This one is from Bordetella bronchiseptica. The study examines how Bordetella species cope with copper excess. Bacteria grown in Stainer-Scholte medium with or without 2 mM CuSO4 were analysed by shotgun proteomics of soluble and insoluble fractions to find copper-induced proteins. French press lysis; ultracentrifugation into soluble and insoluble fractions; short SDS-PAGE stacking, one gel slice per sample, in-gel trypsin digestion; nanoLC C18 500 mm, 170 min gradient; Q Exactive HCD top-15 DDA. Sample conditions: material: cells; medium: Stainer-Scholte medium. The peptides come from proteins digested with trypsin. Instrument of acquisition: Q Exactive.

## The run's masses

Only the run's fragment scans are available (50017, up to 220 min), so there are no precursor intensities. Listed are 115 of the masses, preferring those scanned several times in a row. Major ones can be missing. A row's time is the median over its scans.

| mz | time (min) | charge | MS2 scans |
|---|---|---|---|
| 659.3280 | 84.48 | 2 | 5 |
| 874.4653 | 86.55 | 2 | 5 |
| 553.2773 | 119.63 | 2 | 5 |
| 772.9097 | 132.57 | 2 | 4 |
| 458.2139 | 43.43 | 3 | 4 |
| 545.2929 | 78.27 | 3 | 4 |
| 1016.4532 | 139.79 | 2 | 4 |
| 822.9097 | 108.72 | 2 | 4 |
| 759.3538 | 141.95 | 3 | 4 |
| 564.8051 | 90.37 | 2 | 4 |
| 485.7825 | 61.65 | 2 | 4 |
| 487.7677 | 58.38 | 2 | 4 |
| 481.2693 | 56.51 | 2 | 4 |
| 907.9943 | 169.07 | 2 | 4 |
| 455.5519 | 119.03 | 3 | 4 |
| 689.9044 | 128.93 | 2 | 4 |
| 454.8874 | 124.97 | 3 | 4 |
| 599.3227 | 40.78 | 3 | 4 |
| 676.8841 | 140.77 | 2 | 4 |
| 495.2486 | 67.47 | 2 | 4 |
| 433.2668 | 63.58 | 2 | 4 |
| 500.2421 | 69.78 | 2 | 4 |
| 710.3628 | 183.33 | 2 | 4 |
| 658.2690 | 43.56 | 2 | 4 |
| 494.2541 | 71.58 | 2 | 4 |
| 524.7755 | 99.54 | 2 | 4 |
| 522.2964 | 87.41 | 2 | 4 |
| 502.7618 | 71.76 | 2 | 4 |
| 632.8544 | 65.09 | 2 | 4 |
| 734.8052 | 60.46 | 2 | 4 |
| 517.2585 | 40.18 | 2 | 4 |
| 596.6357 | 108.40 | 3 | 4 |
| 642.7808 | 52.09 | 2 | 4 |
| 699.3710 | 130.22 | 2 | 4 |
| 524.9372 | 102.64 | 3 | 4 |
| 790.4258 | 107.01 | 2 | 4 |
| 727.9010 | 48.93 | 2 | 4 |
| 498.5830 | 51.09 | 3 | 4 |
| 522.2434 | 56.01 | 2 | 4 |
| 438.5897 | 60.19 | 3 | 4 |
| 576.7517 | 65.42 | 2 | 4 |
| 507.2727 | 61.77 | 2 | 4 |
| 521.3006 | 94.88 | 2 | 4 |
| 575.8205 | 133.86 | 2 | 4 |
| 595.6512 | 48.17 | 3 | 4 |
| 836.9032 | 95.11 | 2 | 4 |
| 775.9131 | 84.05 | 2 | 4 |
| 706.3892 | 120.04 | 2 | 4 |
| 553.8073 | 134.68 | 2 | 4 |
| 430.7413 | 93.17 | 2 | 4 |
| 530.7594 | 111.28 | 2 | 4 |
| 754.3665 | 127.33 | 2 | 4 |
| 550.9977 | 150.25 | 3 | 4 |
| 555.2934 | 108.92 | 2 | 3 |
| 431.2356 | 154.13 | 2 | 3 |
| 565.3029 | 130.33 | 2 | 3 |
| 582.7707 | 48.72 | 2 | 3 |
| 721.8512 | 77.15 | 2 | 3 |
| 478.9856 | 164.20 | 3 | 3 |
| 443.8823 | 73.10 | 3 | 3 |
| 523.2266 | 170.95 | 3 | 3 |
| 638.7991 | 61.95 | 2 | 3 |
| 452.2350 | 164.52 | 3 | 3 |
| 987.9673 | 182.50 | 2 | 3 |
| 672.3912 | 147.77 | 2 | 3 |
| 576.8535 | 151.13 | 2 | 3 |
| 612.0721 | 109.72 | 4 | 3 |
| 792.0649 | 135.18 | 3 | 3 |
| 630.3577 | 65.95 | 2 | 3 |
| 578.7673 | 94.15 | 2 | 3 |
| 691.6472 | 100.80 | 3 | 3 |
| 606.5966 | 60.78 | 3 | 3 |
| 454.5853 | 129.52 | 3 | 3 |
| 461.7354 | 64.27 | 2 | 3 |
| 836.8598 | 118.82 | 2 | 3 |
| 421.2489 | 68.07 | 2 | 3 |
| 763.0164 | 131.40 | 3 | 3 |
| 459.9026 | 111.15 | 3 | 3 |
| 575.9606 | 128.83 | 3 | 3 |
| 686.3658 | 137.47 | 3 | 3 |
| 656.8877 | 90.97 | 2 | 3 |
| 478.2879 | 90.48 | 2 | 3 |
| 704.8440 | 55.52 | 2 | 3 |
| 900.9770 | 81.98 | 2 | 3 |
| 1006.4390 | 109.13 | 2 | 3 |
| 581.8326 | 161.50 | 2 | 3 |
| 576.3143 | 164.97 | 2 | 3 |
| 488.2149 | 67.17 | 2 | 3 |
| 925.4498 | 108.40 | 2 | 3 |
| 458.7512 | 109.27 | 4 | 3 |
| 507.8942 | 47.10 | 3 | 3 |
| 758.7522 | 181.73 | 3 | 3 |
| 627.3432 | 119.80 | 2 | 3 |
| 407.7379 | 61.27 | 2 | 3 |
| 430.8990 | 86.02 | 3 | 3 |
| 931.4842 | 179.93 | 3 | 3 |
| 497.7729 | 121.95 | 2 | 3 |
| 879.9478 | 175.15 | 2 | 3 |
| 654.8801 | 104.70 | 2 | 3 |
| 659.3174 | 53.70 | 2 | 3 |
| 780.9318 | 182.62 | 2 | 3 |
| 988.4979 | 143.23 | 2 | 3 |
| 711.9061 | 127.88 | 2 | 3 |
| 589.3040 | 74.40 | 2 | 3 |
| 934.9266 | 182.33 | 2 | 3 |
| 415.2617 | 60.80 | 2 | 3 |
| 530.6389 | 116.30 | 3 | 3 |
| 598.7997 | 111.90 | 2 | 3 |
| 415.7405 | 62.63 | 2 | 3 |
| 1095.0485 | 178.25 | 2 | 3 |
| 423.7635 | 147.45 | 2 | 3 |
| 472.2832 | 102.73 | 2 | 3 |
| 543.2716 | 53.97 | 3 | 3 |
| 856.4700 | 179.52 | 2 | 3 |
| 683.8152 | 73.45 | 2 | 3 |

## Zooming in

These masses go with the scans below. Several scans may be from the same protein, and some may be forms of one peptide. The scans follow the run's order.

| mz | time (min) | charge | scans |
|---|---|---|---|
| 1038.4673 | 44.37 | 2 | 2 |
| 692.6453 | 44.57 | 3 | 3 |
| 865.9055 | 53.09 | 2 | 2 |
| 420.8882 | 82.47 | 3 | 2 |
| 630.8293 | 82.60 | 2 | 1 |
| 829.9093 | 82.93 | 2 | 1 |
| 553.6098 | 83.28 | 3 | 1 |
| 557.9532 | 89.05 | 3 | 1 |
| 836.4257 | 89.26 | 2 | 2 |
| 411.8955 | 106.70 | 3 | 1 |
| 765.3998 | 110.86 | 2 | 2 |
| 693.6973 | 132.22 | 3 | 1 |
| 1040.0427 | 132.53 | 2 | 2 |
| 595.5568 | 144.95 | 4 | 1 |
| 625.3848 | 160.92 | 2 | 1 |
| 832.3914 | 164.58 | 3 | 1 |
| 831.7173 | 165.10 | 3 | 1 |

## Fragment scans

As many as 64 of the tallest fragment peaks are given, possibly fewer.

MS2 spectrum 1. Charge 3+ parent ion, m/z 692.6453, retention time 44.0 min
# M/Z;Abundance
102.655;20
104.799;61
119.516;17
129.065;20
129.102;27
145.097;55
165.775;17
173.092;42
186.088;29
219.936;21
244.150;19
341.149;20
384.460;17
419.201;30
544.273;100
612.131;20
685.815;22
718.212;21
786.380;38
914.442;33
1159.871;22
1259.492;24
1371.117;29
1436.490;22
Candidate sequences: {"TASGEGSASANASAGAGGQPGADGK": 0.60}
Protein: Membrane protein (BB2134, A0A0H3LUH9), if the peptide is right
Annotated peaks: 544.273 (y6), 145.097 (a2), 173.092 (b2), 786.380 (y9), 914.442 (y11), 186.088 (internal-GAG), 129.102 (y1-18)

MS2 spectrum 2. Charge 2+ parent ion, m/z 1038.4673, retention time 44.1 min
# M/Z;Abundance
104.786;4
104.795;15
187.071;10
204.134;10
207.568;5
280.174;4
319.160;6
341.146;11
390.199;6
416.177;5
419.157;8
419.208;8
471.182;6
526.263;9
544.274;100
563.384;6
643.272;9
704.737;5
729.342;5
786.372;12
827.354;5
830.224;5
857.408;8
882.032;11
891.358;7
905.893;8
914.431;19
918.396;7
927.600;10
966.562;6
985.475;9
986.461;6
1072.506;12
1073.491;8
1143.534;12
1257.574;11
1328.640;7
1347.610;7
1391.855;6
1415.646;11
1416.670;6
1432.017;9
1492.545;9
Candidate sequences: {"TASGEGSASANASAGAGGQPGADGK": 0.99}
Protein: Membrane protein (BB2134, A0A0H3LUH9)
Annotated peaks: 544.274 (y6), 914.431 (y11), 1072.506 (y13), 1143.534 (y14), 786.372 (y9), 341.146 (internal-PGAD), 1257.574 (y15), 1415.646 (y17), 204.134 (y2), 187.071 (internal-GE), 643.272 (b8-18), 985.475 (y12), 526.263 (y6-18), 857.408 (y10), 319.160 (y3), 390.199 (y4), 729.342 (y8)

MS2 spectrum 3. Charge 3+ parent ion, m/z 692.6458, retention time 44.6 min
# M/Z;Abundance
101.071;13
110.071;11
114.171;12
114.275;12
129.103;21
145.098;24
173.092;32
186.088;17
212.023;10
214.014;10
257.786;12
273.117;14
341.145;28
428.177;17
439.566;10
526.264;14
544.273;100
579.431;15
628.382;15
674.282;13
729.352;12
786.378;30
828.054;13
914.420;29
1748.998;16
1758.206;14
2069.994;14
The same neutral mass as scan 2, at another charge and at about the same time. Shared peaks include that scan's y6, y8 and y9.
Candidate sequences: {"TASGEGSASANASAGAGGQPGADGK": 0.60}
Protein: Membrane protein (BB2134, A0A0H3LUH9), if the peptide is right
Annotated peaks: 544.273 (y6), 173.092 (b2), 786.378 (y9), 341.145 (internal-PGAD), 145.098 (a2), 129.103 (y1-18), 428.177 (b5-18), 186.088 (internal-AN), 526.264 (y6-18), 101.071 (immonium Q), 729.352 (y8)

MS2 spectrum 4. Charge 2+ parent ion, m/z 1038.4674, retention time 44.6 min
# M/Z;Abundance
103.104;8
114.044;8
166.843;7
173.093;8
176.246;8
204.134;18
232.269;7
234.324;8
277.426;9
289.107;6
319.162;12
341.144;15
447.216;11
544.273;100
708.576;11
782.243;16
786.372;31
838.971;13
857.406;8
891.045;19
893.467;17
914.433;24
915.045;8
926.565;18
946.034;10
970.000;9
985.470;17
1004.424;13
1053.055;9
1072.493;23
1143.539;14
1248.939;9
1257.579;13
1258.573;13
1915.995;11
Same precursor as scan 2. Recurring here: scan 2's y6, y9, y10, y11, y12, y13, y14 and y15.
Candidate sequences: {"TASGEGSASANASAGAGGQPGADGK": 0.99}
Protein: Membrane protein (BB2134, A0A0H3LUH9)
Annotated peaks: 544.273 (y6), 786.372 (y9), 914.433 (y11), 1072.493 (y13), 204.134 (y2), 985.470 (y12), 341.144 (internal-PGAD), 1143.539 (y14), 1004.424 (b12), 1258.573 (y15 13C), 1257.579 (y15), 319.162 (y3), 447.216 (y5), 857.406 (y10), 173.093 (b2)

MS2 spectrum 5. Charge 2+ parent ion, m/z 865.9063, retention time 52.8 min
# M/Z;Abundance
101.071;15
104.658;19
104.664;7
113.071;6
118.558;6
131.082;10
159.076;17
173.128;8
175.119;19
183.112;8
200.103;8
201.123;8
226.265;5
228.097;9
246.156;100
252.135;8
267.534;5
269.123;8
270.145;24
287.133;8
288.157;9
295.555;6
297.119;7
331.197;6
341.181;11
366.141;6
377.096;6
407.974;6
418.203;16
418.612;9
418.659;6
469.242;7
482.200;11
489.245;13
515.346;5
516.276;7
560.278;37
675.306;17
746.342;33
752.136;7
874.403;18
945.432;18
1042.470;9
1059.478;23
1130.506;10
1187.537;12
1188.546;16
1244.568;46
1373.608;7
Candidate sequences: {"LSSAQGGANAQADAAGDAR": 0.99}
Protein: Membrane protein (BB2134, A0A0H3LUH9)
Annotated peaks: 246.156 (y2), 1244.568 (y14), 560.278 (y6), 746.342 (y8), 270.145 (b3-18), 1059.478 (y11), 175.119 (y1), 945.432 (y10), 874.403 (y9), 159.076 (internal-SA), 675.306 (y7), 1188.546 (y13 13C), 418.203 (y4), 101.071 (immonium Q), 489.245 (y5), 1187.537 (y13), 341.181 (b4-18), 1130.506 (y12), 131.082 (internal-SA-28), 288.157 (b3), 201.123 (b2), 183.112 (b2-18), 269.123 (internal-SAQ-18), 200.103 (internal-AQ), 287.133 (internal-SAQ), 173.128 (a2), 469.242 (b5-18)

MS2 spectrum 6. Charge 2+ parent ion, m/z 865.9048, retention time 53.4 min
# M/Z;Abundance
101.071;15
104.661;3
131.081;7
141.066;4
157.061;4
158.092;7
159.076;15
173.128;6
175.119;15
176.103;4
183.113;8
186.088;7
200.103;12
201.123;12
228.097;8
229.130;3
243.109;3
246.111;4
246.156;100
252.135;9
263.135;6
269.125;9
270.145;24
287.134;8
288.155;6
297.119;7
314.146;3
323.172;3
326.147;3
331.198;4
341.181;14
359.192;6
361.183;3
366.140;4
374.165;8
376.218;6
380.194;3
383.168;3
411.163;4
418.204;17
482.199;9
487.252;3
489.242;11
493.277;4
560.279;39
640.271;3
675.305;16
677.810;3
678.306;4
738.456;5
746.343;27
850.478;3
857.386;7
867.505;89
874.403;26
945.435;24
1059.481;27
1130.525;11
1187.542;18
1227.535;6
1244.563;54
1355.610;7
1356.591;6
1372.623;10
Same precursor as scan 5. The peaks in common include that scan's y7, y8, y9, y10, y11, y12, y13 and y14.
Candidate sequences: {"LSSAQGGANAQADAAGDAR": 0.99}
Protein: Membrane protein (BB2134, A0A0H3LUH9)
Annotated peaks: 246.156 (y2), 1244.563 (y14), 560.279 (y6), 1059.481 (y11), 746.343 (y8), 874.403 (y9), 270.145 (b3-18), 945.435 (y10), 1187.542 (y13), 418.204 (y4), 675.305 (y7), 101.071 (immonium Q), 175.119 (y1), 159.076 (internal-SA), 341.181 (b4-18), 200.103 (internal-AQ), 201.123 (b2), 489.242 (y5), 1130.525 (y12), 1372.623 (y15), 269.125 (internal-SAQ-18), 183.113 (b2-18), 287.134 (internal-SAQ), 374.165 (internal-SSAQ), 131.081 (internal-SA-28), 186.088 (internal-QG), 158.092 (y1-17), 857.386 (precursor-17^2+), 288.155 (b3), 359.192 (b4), 173.128 (a2), 1227.535 (y14-17), 678.306 (y15-17^2+), 141.066 (internal-SA-18), 331.198 (a4), 314.146 (internal-NAQ), 229.130 (y2-17), 361.183 (y3), 487.252 (b5), 243.109 (internal-QGG), 677.810 (y15-18^2+)

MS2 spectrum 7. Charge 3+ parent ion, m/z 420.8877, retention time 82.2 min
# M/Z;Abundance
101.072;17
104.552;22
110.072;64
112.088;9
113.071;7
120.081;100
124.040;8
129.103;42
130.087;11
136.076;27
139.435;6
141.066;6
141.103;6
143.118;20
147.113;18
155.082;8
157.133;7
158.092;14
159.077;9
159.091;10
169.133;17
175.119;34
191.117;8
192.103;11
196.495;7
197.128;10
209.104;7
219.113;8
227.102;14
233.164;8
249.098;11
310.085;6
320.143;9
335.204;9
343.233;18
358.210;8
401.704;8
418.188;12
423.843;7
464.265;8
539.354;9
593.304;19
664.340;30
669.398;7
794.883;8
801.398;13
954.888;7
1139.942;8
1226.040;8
Candidate sequences: {"IFAQHAEAFAR": 0.99}
Protein: Membrane protein (BB2134, A0A0H3LUH9)
Annotated peaks: 120.081 (immonium F), 110.072 (immonium H), 175.119 (y1), 664.340 (y6), 593.304 (y5), 101.072 (immonium Q), 158.092 (y1-17), 801.398 (y7), 112.088 (immonium R-17), 233.164 (a2), 464.265 (y4)

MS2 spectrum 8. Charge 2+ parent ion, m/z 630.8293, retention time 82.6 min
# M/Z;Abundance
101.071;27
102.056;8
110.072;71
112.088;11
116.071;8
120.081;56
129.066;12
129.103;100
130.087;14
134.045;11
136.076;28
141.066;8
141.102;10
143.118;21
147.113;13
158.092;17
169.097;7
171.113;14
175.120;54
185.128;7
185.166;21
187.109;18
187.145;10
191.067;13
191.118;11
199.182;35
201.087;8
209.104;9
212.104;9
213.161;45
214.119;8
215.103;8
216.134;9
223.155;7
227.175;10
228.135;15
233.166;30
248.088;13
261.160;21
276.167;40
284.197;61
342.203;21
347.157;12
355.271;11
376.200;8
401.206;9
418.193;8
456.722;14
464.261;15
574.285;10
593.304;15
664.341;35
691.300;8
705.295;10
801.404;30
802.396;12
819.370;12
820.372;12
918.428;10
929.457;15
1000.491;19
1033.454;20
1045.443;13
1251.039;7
Same neutral mass as scan 7, in a different charge state and at about the same time. The peaks in common include scan 7's y1, y4, y5, y6 and y7.
Candidate sequences: {"IFAQHAEAFAR": 0.99}
Protein: Membrane protein (BB2134, A0A0H3LUH9)
Annotated peaks: 110.072 (immonium H), 120.081 (immonium F), 175.120 (y1), 664.341 (y6), 801.404 (y7), 233.166 (a2), 101.071 (immonium Q), 261.160 (b2), 1000.491 (y9), 158.092 (y1-17), 929.457 (y8), 464.261 (y4), 593.304 (y5), 456.722 (y8-17^2+), 112.088 (immonium R-17), 574.285 (y10^2+), 401.206 (y7^2+), 376.200 (y3-17), 102.056 (immonium E)

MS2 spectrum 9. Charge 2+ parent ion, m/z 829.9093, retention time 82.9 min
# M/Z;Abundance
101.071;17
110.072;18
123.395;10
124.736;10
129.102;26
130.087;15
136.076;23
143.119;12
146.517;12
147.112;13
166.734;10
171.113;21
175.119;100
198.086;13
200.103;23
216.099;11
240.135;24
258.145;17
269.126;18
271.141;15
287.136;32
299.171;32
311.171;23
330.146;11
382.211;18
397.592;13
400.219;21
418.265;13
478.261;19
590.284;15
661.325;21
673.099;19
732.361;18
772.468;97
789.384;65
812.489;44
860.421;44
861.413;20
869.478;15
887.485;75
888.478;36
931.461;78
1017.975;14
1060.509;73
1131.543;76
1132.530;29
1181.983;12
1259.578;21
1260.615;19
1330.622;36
Candidate sequences: {"LGSAAQAEAAGAATAQDR": 0.99}
Protein: Membrane protein (BB2134, A0A0H3LUH9)
Annotated peaks: 175.119 (y1), 931.461 (y10), 1131.543 (y12), 1060.509 (y11), 789.384 (y8), 860.421 (y9), 1330.622 (y14), 287.136 (internal-GSAA), 240.135 (b3-18), 200.103 (internal-AQ), 311.171 (b4-18), 400.219 (b5), 661.325 (y6), 171.113 (b2), 732.361 (y7), 382.211 (b5-18), 258.145 (b3), 101.071 (immonium Q), 271.141 (internal-AAQ), 590.284 (y5), 198.086 (internal-GSA-18), 143.119 (a2), 216.099 (internal-GSA)

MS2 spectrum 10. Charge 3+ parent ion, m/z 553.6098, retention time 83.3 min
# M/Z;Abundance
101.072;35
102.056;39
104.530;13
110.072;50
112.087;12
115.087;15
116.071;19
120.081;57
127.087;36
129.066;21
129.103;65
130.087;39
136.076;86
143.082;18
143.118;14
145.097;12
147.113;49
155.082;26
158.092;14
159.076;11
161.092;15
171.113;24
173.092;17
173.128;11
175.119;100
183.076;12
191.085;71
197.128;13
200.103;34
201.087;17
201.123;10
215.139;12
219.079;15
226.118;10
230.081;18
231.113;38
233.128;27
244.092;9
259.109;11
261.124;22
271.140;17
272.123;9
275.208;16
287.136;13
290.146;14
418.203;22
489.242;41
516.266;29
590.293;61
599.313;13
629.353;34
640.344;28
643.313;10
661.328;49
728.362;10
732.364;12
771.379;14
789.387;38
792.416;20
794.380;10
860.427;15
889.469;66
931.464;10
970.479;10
The same neutral mass as scan 9, at another charge and at about the same time. The peaks in common include that scan's b2, y1, y5, y6, y7, y8, y9 and y10.
Candidate sequences: {"LGSAAQAEAAGAATAQDR": 0.99}
Protein: Membrane protein (BB2134, A0A0H3LUH9)
Annotated peaks: 175.119 (y1), 590.293 (y5), 661.328 (y6), 489.242 (y4), 102.056 (immonium E), 789.387 (y8), 101.072 (immonium Q), 200.103 (internal-AAG), 171.113 (b2), 418.203 (y3), 271.140 (internal-AAQ), 860.427 (y9), 158.092 (y1-17), 290.146 (y2), 143.118 (a2), 771.379 (y8-18), 599.313 (b7), 287.136 (y5-17^2+), 732.364 (y7), 112.087 (immonium R-17), 643.313 (y6-18), 931.464 (y10), 728.362 (b8), 272.123 (internal-AEA)
Probable co-eluting peptide: M(+15.99)APYIFGHR/2 at m/z 554.27, with 219.079 (b2), 516.266 (y4), 629.353 (y5), 792.416 (y6), 889.469 (y7)

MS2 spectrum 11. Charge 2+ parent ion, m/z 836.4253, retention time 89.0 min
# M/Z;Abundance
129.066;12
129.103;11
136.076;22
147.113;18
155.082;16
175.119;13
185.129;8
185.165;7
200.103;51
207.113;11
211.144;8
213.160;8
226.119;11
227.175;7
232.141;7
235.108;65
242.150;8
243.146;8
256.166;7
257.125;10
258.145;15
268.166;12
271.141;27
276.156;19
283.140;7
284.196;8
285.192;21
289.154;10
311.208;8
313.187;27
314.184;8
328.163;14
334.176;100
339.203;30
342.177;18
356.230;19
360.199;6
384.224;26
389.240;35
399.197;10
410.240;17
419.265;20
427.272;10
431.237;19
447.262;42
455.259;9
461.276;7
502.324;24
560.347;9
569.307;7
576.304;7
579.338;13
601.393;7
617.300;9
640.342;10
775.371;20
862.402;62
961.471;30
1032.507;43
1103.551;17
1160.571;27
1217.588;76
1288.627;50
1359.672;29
Candidate sequences: {"AGALAAGGAAVSGTGEAGAGR": 0.99}
Protein: Membrane protein (BB2134, A0A0H3LUH9)
Annotated peaks: 1217.588 (y15), 862.402 (y10), 200.103 (b3), 1288.627 (y16), 1032.507 (y12), 961.471 (y11), 1359.672 (y17), 313.187 (b4), 1160.571 (y14), 384.224 (b5), 285.192 (a4), 775.371 (y9), 356.230 (a5), 431.237 (y5), 1103.551 (y13), 258.145 (internal-AVS), 175.119 (y1), 129.066 (b2), 257.125 (internal-AAGG), 640.342 (b9), 455.259 (b6), 617.300 (y7), 242.150 (internal-GAL), 185.129 (internal-AL), 569.307 (b8), 232.141 (y2), 256.166 (internal-ALA), 360.199 (y4)

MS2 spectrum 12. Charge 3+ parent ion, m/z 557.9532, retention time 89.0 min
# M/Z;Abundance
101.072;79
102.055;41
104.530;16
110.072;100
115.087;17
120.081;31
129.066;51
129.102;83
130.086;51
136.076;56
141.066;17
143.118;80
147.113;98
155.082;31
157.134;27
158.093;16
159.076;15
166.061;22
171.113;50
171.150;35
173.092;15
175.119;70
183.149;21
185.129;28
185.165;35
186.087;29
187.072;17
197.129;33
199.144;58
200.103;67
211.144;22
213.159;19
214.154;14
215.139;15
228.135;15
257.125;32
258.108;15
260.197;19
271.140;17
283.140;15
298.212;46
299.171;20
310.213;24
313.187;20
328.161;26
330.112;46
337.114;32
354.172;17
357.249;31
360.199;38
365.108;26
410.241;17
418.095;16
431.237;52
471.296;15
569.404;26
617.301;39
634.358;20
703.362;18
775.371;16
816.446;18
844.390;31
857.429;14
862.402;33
The same neutral mass as scan 11, in a different charge state and at about the same time. The peaks in common include scan 11's b3, b4, y1, y4, y5, y7, y9 and y10.
Candidate sequences: {"AGALAAGGAAVSGTGEAGAGR": 0.90}
Protein: Membrane protein (BB2134, A0A0H3LUH9)
Annotated peaks: 101.072 (a2), 175.119 (y1), 200.103 (b3), 431.237 (y5), 129.066 (b2), 102.055 (immonium E), 617.301 (y7), 360.199 (y4), 862.402 (y10), 257.125 (internal-AAGG), 844.390 (y10-18), 186.087 (internal-AGG), 313.187 (b4), 299.171 (internal-GAAV), 775.371 (y9), 158.093 (y1-17), 258.108 (internal-GEA)

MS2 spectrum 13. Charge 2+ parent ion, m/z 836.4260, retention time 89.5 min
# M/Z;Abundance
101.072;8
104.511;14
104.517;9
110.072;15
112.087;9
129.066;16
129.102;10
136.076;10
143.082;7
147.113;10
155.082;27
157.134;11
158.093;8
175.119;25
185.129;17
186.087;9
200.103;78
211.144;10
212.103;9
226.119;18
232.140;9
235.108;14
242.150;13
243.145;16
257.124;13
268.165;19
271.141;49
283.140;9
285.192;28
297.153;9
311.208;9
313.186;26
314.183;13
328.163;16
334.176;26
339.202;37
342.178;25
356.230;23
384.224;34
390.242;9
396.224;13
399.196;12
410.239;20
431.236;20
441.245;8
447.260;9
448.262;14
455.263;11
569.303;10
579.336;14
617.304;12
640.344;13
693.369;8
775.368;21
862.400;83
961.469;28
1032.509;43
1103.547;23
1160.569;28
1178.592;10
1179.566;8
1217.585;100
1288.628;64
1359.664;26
The same neutral mass as scan 12, in a different charge state and at about the same time. Shared peaks include that scan's b2, b3, b4, y1, y5, y7, y9 and y10.
Candidate sequences: {"AGALAAGGAAVSGTGEAGAGR": 0.99}
Protein: Membrane protein (BB2134, A0A0H3LUH9)
Annotated peaks: 1217.585 (y15), 862.400 (y10), 200.103 (b3), 1288.628 (y16), 1032.509 (y12), 384.224 (b5), 1160.569 (y14), 961.469 (y11), 285.192 (a4), 313.186 (b4), 1359.664 (y17), 175.119 (y1), 356.230 (a5), 1103.547 (y13), 775.368 (y9), 431.236 (y5), 185.129 (internal-AL), 129.066 (b2), 257.124 (internal-AAGG), 640.344 (b9), 242.150 (internal-GAL), 617.304 (y7), 455.263 (b6), 157.134 (internal-AL-28), 569.303 (b8), 232.140 (y2), 186.087 (internal-AGG), 112.087 (immonium R-17), 158.093 (y1-17), 101.072 (a2), 693.369 (b10-18), 143.082 (internal-AA)

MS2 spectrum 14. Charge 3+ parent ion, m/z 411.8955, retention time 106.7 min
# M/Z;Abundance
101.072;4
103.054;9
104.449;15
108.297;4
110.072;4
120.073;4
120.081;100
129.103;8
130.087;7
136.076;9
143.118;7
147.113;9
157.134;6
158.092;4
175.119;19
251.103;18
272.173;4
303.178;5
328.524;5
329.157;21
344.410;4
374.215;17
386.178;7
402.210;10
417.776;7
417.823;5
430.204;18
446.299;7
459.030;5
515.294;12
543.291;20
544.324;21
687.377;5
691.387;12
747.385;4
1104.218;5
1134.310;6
Candidate sequences: {"RGDTLFGIAQR": 0.99}
Protein: Membrane protein (BB2134, A0A0H3LUH9)
Annotated peaks: 120.081 (immonium F), 544.324 (y5), 329.157 (b3), 543.291 (b5), 175.119 (y1), 430.204 (b4), 374.215 (y3), 515.294 (a5), 691.387 (y6), 402.210 (a4), 303.178 (y2), 158.092 (y1-17), 747.385 (b7), 101.072 (immonium Q)

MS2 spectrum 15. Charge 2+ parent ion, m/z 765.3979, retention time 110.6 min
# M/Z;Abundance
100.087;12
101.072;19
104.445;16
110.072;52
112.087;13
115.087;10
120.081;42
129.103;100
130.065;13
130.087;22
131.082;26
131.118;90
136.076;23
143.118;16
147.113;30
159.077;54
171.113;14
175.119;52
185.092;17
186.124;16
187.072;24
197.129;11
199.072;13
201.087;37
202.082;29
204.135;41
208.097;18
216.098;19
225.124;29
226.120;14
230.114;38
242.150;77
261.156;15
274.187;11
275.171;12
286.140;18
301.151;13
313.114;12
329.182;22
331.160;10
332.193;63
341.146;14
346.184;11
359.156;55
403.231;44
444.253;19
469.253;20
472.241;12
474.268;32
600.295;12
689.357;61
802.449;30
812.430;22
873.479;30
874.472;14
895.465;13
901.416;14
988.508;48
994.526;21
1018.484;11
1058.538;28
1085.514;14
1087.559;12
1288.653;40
Candidate sequences: {"LQSNVDALSQAAGAGK": 0.99}
Protein: Membrane protein (BB2134, A0A0H3LUH9)
Annotated peaks: 129.103 (y1-18), 242.150 (b2), 332.193 (y4), 689.357 (y8), 988.508 (y11), 403.231 (y5), 204.135 (y2), 1288.653 (y14), 474.268 (y6), 147.113 (y1), 802.449 (y9), 873.479 (y10), 225.124 (b2-17), 329.182 (b3), 130.087 (y1-17), 101.072 (immonium Q), 286.140 (internal-VDA), 186.124 (y2-18), 301.151 (internal-SNV), 275.171 (y3)
Probable co-eluting peptide: SAAEIVM(+15.99)TELHAGGK/2 at m/z 765.39, with 159.077 (b2), 230.114 (b3), 261.156 (y3), 359.156 (b4), 469.253 (y5), 472.241 (b5), 812.430 (y8), 1058.538 (y10)

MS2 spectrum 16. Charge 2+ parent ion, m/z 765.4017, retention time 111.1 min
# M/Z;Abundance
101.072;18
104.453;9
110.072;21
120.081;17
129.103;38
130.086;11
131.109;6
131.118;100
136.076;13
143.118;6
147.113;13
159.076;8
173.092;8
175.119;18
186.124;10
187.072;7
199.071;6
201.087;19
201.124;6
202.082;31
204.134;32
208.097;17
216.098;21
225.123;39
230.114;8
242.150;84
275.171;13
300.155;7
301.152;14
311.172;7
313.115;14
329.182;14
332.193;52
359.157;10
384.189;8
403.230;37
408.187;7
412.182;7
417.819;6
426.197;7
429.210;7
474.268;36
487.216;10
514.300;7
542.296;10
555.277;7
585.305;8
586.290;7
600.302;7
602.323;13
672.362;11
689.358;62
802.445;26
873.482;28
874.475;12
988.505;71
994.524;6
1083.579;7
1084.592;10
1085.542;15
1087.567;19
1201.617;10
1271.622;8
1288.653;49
The same precursor as scan 15. Shared peaks include scan 15's y4, y5, y6, y8, y9, y10, y11 and y14.
Candidate sequences: {"LQSNVDALSQAAGAGK": 0.99}
Protein: Membrane protein (BB2134, A0A0H3LUH9)
Annotated peaks: 242.150 (b2), 988.505 (y11), 689.358 (y8), 332.193 (y4), 1288.653 (y14), 225.123 (b2-17), 129.103 (y1-18), 403.230 (y5), 474.268 (y6), 204.134 (y2), 202.082 (internal-SN), 873.482 (y10), 802.445 (y9), 216.098 (internal-QS), 1087.567 (y12), 101.072 (immonium Q), 301.152 (internal-SNV), 329.182 (b3), 275.171 (y3), 147.113 (y1), 602.323 (y7), 130.086 (y1-17), 542.296 (b5), 1201.617 (y13), 186.124 (y2-18), 159.076 (internal-DA-28), 585.305 (y7-17), 1271.622 (y14-17), 300.155 (internal-DAL), 514.300 (a5), 426.197 (b4-17), 429.210 (internal-QSNV), 187.072 (internal-DA), 311.172 (b3-18), 201.124 (internal-LS)

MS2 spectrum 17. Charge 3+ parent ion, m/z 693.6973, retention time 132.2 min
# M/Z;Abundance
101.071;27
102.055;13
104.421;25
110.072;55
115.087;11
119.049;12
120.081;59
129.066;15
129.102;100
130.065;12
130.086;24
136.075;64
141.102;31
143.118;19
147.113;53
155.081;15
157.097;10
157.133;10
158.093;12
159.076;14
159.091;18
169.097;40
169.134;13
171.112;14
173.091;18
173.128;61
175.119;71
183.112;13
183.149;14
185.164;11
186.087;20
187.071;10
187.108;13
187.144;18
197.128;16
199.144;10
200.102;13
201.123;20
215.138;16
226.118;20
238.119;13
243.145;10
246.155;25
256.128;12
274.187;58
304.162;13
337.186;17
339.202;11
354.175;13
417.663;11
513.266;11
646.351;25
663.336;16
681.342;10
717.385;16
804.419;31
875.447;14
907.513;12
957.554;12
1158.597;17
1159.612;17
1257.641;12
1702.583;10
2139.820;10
Candidate sequences: {"VAPASVGTPAPAGQASAGSIDVR": 0.90}
Protein: Membrane protein (BB2134, A0A0H3LUH9)
Annotated peaks: 175.119 (y1), 274.187 (y2), 804.419 (y8), 101.071 (immonium Q), 646.351 (y6), 226.118 (internal-PAG), 143.118 (a2), 337.186 (internal-PAPA), 717.385 (y7), 171.112 (b2), 354.175 (internal-PAGQ), 238.119 (internal-PAS-18), 256.128 (internal-PAS), 158.093 (y1-17), 513.266 (internal-PASVGT), 339.202 (b4)

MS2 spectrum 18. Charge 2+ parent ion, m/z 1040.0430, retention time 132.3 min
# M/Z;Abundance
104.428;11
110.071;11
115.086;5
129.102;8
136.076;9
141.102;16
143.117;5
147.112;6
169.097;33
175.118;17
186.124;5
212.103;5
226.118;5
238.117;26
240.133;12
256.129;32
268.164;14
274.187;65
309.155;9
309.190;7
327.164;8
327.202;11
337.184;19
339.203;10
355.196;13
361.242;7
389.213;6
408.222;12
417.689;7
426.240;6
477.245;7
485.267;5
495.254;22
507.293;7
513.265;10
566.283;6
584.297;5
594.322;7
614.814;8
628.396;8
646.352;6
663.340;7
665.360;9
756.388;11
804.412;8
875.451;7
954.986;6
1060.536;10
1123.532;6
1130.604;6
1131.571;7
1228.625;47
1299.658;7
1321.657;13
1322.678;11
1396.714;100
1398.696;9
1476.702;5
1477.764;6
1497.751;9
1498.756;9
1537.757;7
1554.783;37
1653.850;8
Same neutral mass as scan 17, at another charge and at about the same time. The peaks in common include scan 17's b4, y1, y2, y6 and y8.
Candidate sequences: {"VAPASVGTPAPAGQASAGSIDVR": 0.99}
Protein: Membrane protein (BB2134, A0A0H3LUH9)
Annotated peaks: 1396.714 (y15), 274.187 (y2), 1228.625 (y13), 1554.783 (y17), 169.097 (internal-AP), 256.129 (internal-PAS), 238.117 (internal-PAS-18), 337.184 (internal-PAPA), 175.118 (y1), 141.102 (internal-AP-28), 268.164 (b3), 355.196 (internal-PASV), 408.222 (b5-18), 240.133 (internal-APA), 339.203 (b4), 513.265 (internal-PASVGT), 1060.536 (y11), 1498.756 (y16 13C), 1497.751 (y16), 665.360 (b8-18), 1653.850 (y18), 327.164 (internal-APAS), 804.412 (y8), 614.814 (y13^2+), 1131.571 (y12), 875.451 (y9), 1299.658 (y14), 507.293 (b6-18), 1537.757 (y17-17), 389.213 (y3), 646.352 (y6), 954.986 (y21^2+), 566.283 (y12^2+), 485.267 (y4-17), 143.117 (a2), 226.118 (internal-PAG)

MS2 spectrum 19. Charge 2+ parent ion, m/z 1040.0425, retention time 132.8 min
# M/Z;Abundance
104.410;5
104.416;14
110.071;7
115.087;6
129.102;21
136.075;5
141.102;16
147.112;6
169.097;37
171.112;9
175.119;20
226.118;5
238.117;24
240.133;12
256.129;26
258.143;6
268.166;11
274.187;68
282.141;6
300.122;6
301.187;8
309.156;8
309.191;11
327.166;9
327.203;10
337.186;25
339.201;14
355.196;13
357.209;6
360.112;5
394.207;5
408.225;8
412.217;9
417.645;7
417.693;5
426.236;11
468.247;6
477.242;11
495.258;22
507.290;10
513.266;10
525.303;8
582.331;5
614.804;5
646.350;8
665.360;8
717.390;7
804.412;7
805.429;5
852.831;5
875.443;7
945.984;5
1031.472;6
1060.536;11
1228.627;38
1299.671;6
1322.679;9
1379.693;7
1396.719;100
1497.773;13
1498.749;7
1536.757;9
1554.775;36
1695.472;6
Same neutral mass as scan 17, in a different charge state. The peaks in common include scan 17's b2, b4, y1, y2, y6, y7 and y8.
Candidate sequences: {"VAPASVGTPAPAGQASAGSIDVR": 0.99}
Protein: Membrane protein (BB2134, A0A0H3LUH9)
Annotated peaks: 1396.719 (y15), 274.187 (y2), 1228.627 (y13), 169.097 (internal-AP), 1554.775 (y17), 256.129 (internal-PAS), 337.186 (internal-PAPA), 238.117 (internal-PAS-18), 175.119 (y1), 141.102 (internal-AP-28), 339.201 (b4), 355.196 (internal-PASV), 1497.773 (y16), 240.133 (internal-APA), 426.236 (b5), 1060.536 (y11), 268.166 (b3), 513.266 (internal-PASVGT), 507.290 (b6-18), 327.166 (internal-APAS), 412.217 (internal-PASVG), 1536.757 (y17-18), 171.112 (b2), 665.360 (b8-18), 408.225 (b5-18), 646.350 (y6), 525.303 (b6), 804.412 (y8), 1379.693 (y15-17), 717.390 (y7), 875.443 (y9), 1299.671 (y14), 258.143 (internal-ASV), 945.984 (y21-18^2+), 394.207 (internal-PAPAG), 226.118 (internal-PAG), 582.331 (b7)

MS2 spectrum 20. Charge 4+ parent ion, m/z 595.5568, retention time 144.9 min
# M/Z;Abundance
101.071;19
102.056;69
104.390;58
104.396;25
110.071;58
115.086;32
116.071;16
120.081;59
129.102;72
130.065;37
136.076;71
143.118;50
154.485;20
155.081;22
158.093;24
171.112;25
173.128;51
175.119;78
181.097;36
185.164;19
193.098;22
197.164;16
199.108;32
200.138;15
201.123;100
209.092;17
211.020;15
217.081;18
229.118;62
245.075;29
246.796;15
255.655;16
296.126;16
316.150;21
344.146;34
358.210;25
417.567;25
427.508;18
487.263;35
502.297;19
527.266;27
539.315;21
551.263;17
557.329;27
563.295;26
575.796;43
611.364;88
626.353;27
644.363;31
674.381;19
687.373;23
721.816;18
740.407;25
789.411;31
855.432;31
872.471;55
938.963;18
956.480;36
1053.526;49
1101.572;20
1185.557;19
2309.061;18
Candidate sequences: {"KLDSISLDLDEPPTDEPRPGGK": 0.90}
Protein: Membrane protein (BB2134, A0A0H3LUH9)
Annotated peaks: 611.364 (y6), 129.102 (y1-18), 102.056 (immonium E), 872.471 (b8), 1053.526 (y10), 575.796 (y11^2+), 956.480 (y9), 344.146 (internal-DLD), 855.432 (y8), 644.363 (b6), 527.266 (y10^2+), 626.353 (b6-18), 557.329 (b5), 358.210 (y4), 740.407 (y7), 316.150 (internal-LDS), 539.315 (b5-18)

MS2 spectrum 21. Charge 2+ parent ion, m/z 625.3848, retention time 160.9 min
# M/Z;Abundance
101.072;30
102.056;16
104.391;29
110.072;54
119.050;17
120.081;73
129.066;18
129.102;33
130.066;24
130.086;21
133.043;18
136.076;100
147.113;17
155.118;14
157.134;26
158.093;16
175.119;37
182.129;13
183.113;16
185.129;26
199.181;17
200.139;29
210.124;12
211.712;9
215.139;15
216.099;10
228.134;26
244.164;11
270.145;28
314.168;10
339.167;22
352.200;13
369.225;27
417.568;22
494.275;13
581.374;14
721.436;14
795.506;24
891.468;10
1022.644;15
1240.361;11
Candidate sequences: {"QVQVTILVPPR": 0.99}
Protein: Membrane protein (BB2134, A0A0H3LUH9)
Annotated peaks: 175.119 (y1), 101.072 (a1), 200.139 (a2), 369.225 (y3), 228.134 (b2), 795.506 (y7), 339.167 (b3-17), 158.093 (y1-17), 1022.644 (y9), 581.374 (y5), 352.200 (y3-17), 210.124 (b2-18)

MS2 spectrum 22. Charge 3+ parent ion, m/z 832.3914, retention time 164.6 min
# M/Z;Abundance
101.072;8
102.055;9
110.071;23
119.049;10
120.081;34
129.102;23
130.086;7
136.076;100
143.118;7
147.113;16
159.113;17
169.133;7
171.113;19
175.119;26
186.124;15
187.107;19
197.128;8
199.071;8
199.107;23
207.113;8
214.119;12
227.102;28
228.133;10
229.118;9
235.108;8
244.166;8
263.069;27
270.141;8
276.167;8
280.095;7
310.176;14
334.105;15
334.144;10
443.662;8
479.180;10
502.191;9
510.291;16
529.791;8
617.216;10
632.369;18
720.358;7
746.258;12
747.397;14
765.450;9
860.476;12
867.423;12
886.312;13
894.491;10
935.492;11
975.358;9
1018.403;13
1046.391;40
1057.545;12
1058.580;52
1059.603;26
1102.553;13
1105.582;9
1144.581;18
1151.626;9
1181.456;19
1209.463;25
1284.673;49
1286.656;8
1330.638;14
Candidate sequences: {"RDDDDEASAAYPEPTLDTAALTR via the M+2 peak": 0.99}
Protein: Membrane protein (BB2134, A0A0H3LUH9)
Annotated peaks: 136.076 (immonium Y), 1058.580 (y10), 1284.673 (y12), 1046.391 (b10), 227.102 (internal-PE), 175.119 (y1), 1209.463 (b11), 199.107 (internal-PT), 171.113 (internal-PT-28), 632.369 (y6), 186.124 (y3-18^2+), 747.397 (y7), 1018.403 (a10), 886.312 (b8-18), 746.258 (b6), 860.476 (y8), 479.180 (b9-18^2+), 617.216 (b5), 502.191 (b4), 975.358 (b9), 229.118 (internal-LD), 102.055 (immonium E), 207.113 (internal-AY-28), 529.791 (y10^2+), 235.108 (internal-AY), 443.662 (b8-18^2+), 276.167 (y2)

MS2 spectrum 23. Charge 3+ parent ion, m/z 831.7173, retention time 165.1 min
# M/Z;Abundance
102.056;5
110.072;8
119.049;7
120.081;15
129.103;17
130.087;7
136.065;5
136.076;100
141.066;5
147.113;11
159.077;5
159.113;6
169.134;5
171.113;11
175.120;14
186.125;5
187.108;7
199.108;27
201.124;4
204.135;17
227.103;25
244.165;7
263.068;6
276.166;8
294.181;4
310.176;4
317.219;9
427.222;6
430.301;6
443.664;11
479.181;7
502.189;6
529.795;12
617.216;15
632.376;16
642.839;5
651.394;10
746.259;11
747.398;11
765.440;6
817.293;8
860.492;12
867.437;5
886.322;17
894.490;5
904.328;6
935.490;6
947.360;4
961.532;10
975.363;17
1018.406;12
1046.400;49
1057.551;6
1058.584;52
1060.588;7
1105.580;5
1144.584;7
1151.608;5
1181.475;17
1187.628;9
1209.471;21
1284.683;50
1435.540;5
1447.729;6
Candidate sequences: {"RDDDDEASAAYPEPTLDTAALTR": 0.99}
Protein: Membrane protein (BB2134, A0A0H3LUH9)
Annotated peaks: 136.076 (immonium Y), 1058.584 (y10), 1284.683 (y12), 1046.400 (b10), 199.108 (internal-PT), 227.103 (internal-PE), 1209.471 (b11), 1181.475 (a11), 886.322 (b8-18), 975.363 (b9), 632.376 (y6), 617.216 (b5), 175.120 (y1), 860.492 (y8), 529.795 (y10^2+), 1018.406 (a10), 171.113 (internal-PT-28), 443.664 (b8-18^2+), 746.259 (b6), 747.398 (y7), 961.532 (y9), 1187.628 (y11), 276.166 (y2), 817.293 (b7), 479.181 (b9-18^2+), 904.328 (b8), 502.189 (b4), 1447.729 (y13), 186.125 (y3-18^2+), 141.066 (internal-AS-18), 159.077 (internal-AS), 642.839 (y12^2+), 102.056 (immonium E)

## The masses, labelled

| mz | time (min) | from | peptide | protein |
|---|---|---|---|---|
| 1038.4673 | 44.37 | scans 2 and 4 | TASGEGSASANASAGAGGQPGADGK | Membrane protein (A0A0H3LUH9) |
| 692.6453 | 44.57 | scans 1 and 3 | TASGEGSASANASAGAGGQPGADGK (uncertain) | Membrane protein (A0A0H3LUH9), if the peptide is right |
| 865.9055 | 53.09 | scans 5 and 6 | LSSAQGGANAQADAAGDAR | Membrane protein (A0A0H3LUH9) |
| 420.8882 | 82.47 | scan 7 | IFAQHAEAFAR | Membrane protein (A0A0H3LUH9) |
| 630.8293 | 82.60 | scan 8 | IFAQHAEAFAR | Membrane protein (A0A0H3LUH9) |
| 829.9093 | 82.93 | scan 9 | LGSAAQAEAAGAATAQDR | Membrane protein (A0A0H3LUH9) |
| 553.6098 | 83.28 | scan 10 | LGSAAQAEAAGAATAQDR | Membrane protein (A0A0H3LUH9) |
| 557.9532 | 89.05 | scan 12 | AGALAAGGAAVSGTGEAGAGR | Membrane protein (A0A0H3LUH9) |
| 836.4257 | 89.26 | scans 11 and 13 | AGALAAGGAAVSGTGEAGAGR | Membrane protein (A0A0H3LUH9) |
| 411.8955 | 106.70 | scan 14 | RGDTLFGIAQR | Membrane protein (A0A0H3LUH9) |
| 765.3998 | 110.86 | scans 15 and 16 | LQSNVDALSQAAGAGK | Membrane protein (A0A0H3LUH9) |
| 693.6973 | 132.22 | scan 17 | VAPASVGTPAPAGQASAGSIDVR | Membrane protein (A0A0H3LUH9) |
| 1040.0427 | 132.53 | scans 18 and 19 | VAPASVGTPAPAGQASAGSIDVR | Membrane protein (A0A0H3LUH9) |
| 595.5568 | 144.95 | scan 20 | KLDSISLDLDEPPTDEPRPGGK | Membrane protein (A0A0H3LUH9) |
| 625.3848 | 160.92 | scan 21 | QVQVTILVPPR | Membrane protein (A0A0H3LUH9) |
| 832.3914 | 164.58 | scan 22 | RDDDDEASAAYPEPTLDTAALTR via the M+2 peak | Membrane protein (A0A0H3LUH9) |
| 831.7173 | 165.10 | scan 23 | RDDDDEASAAYPEPTLDTAALTR | Membrane protein (A0A0H3LUH9) |

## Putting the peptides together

- Scans 2, 4, 5, 6, 7, 8, 9, 10, 11, 12, 13, 14, 15, 16, 17, 18, 19, 20, 21, 22 and 23: 11 peptides of Membrane protein (BB2134, A0A0H3LUH9). These scans cover residues 173-183, 189-222, 278-288, 293-331, 334-352, 369-409 and 548-592 of its 594 residues. Scans 1 and 3 may belong here too.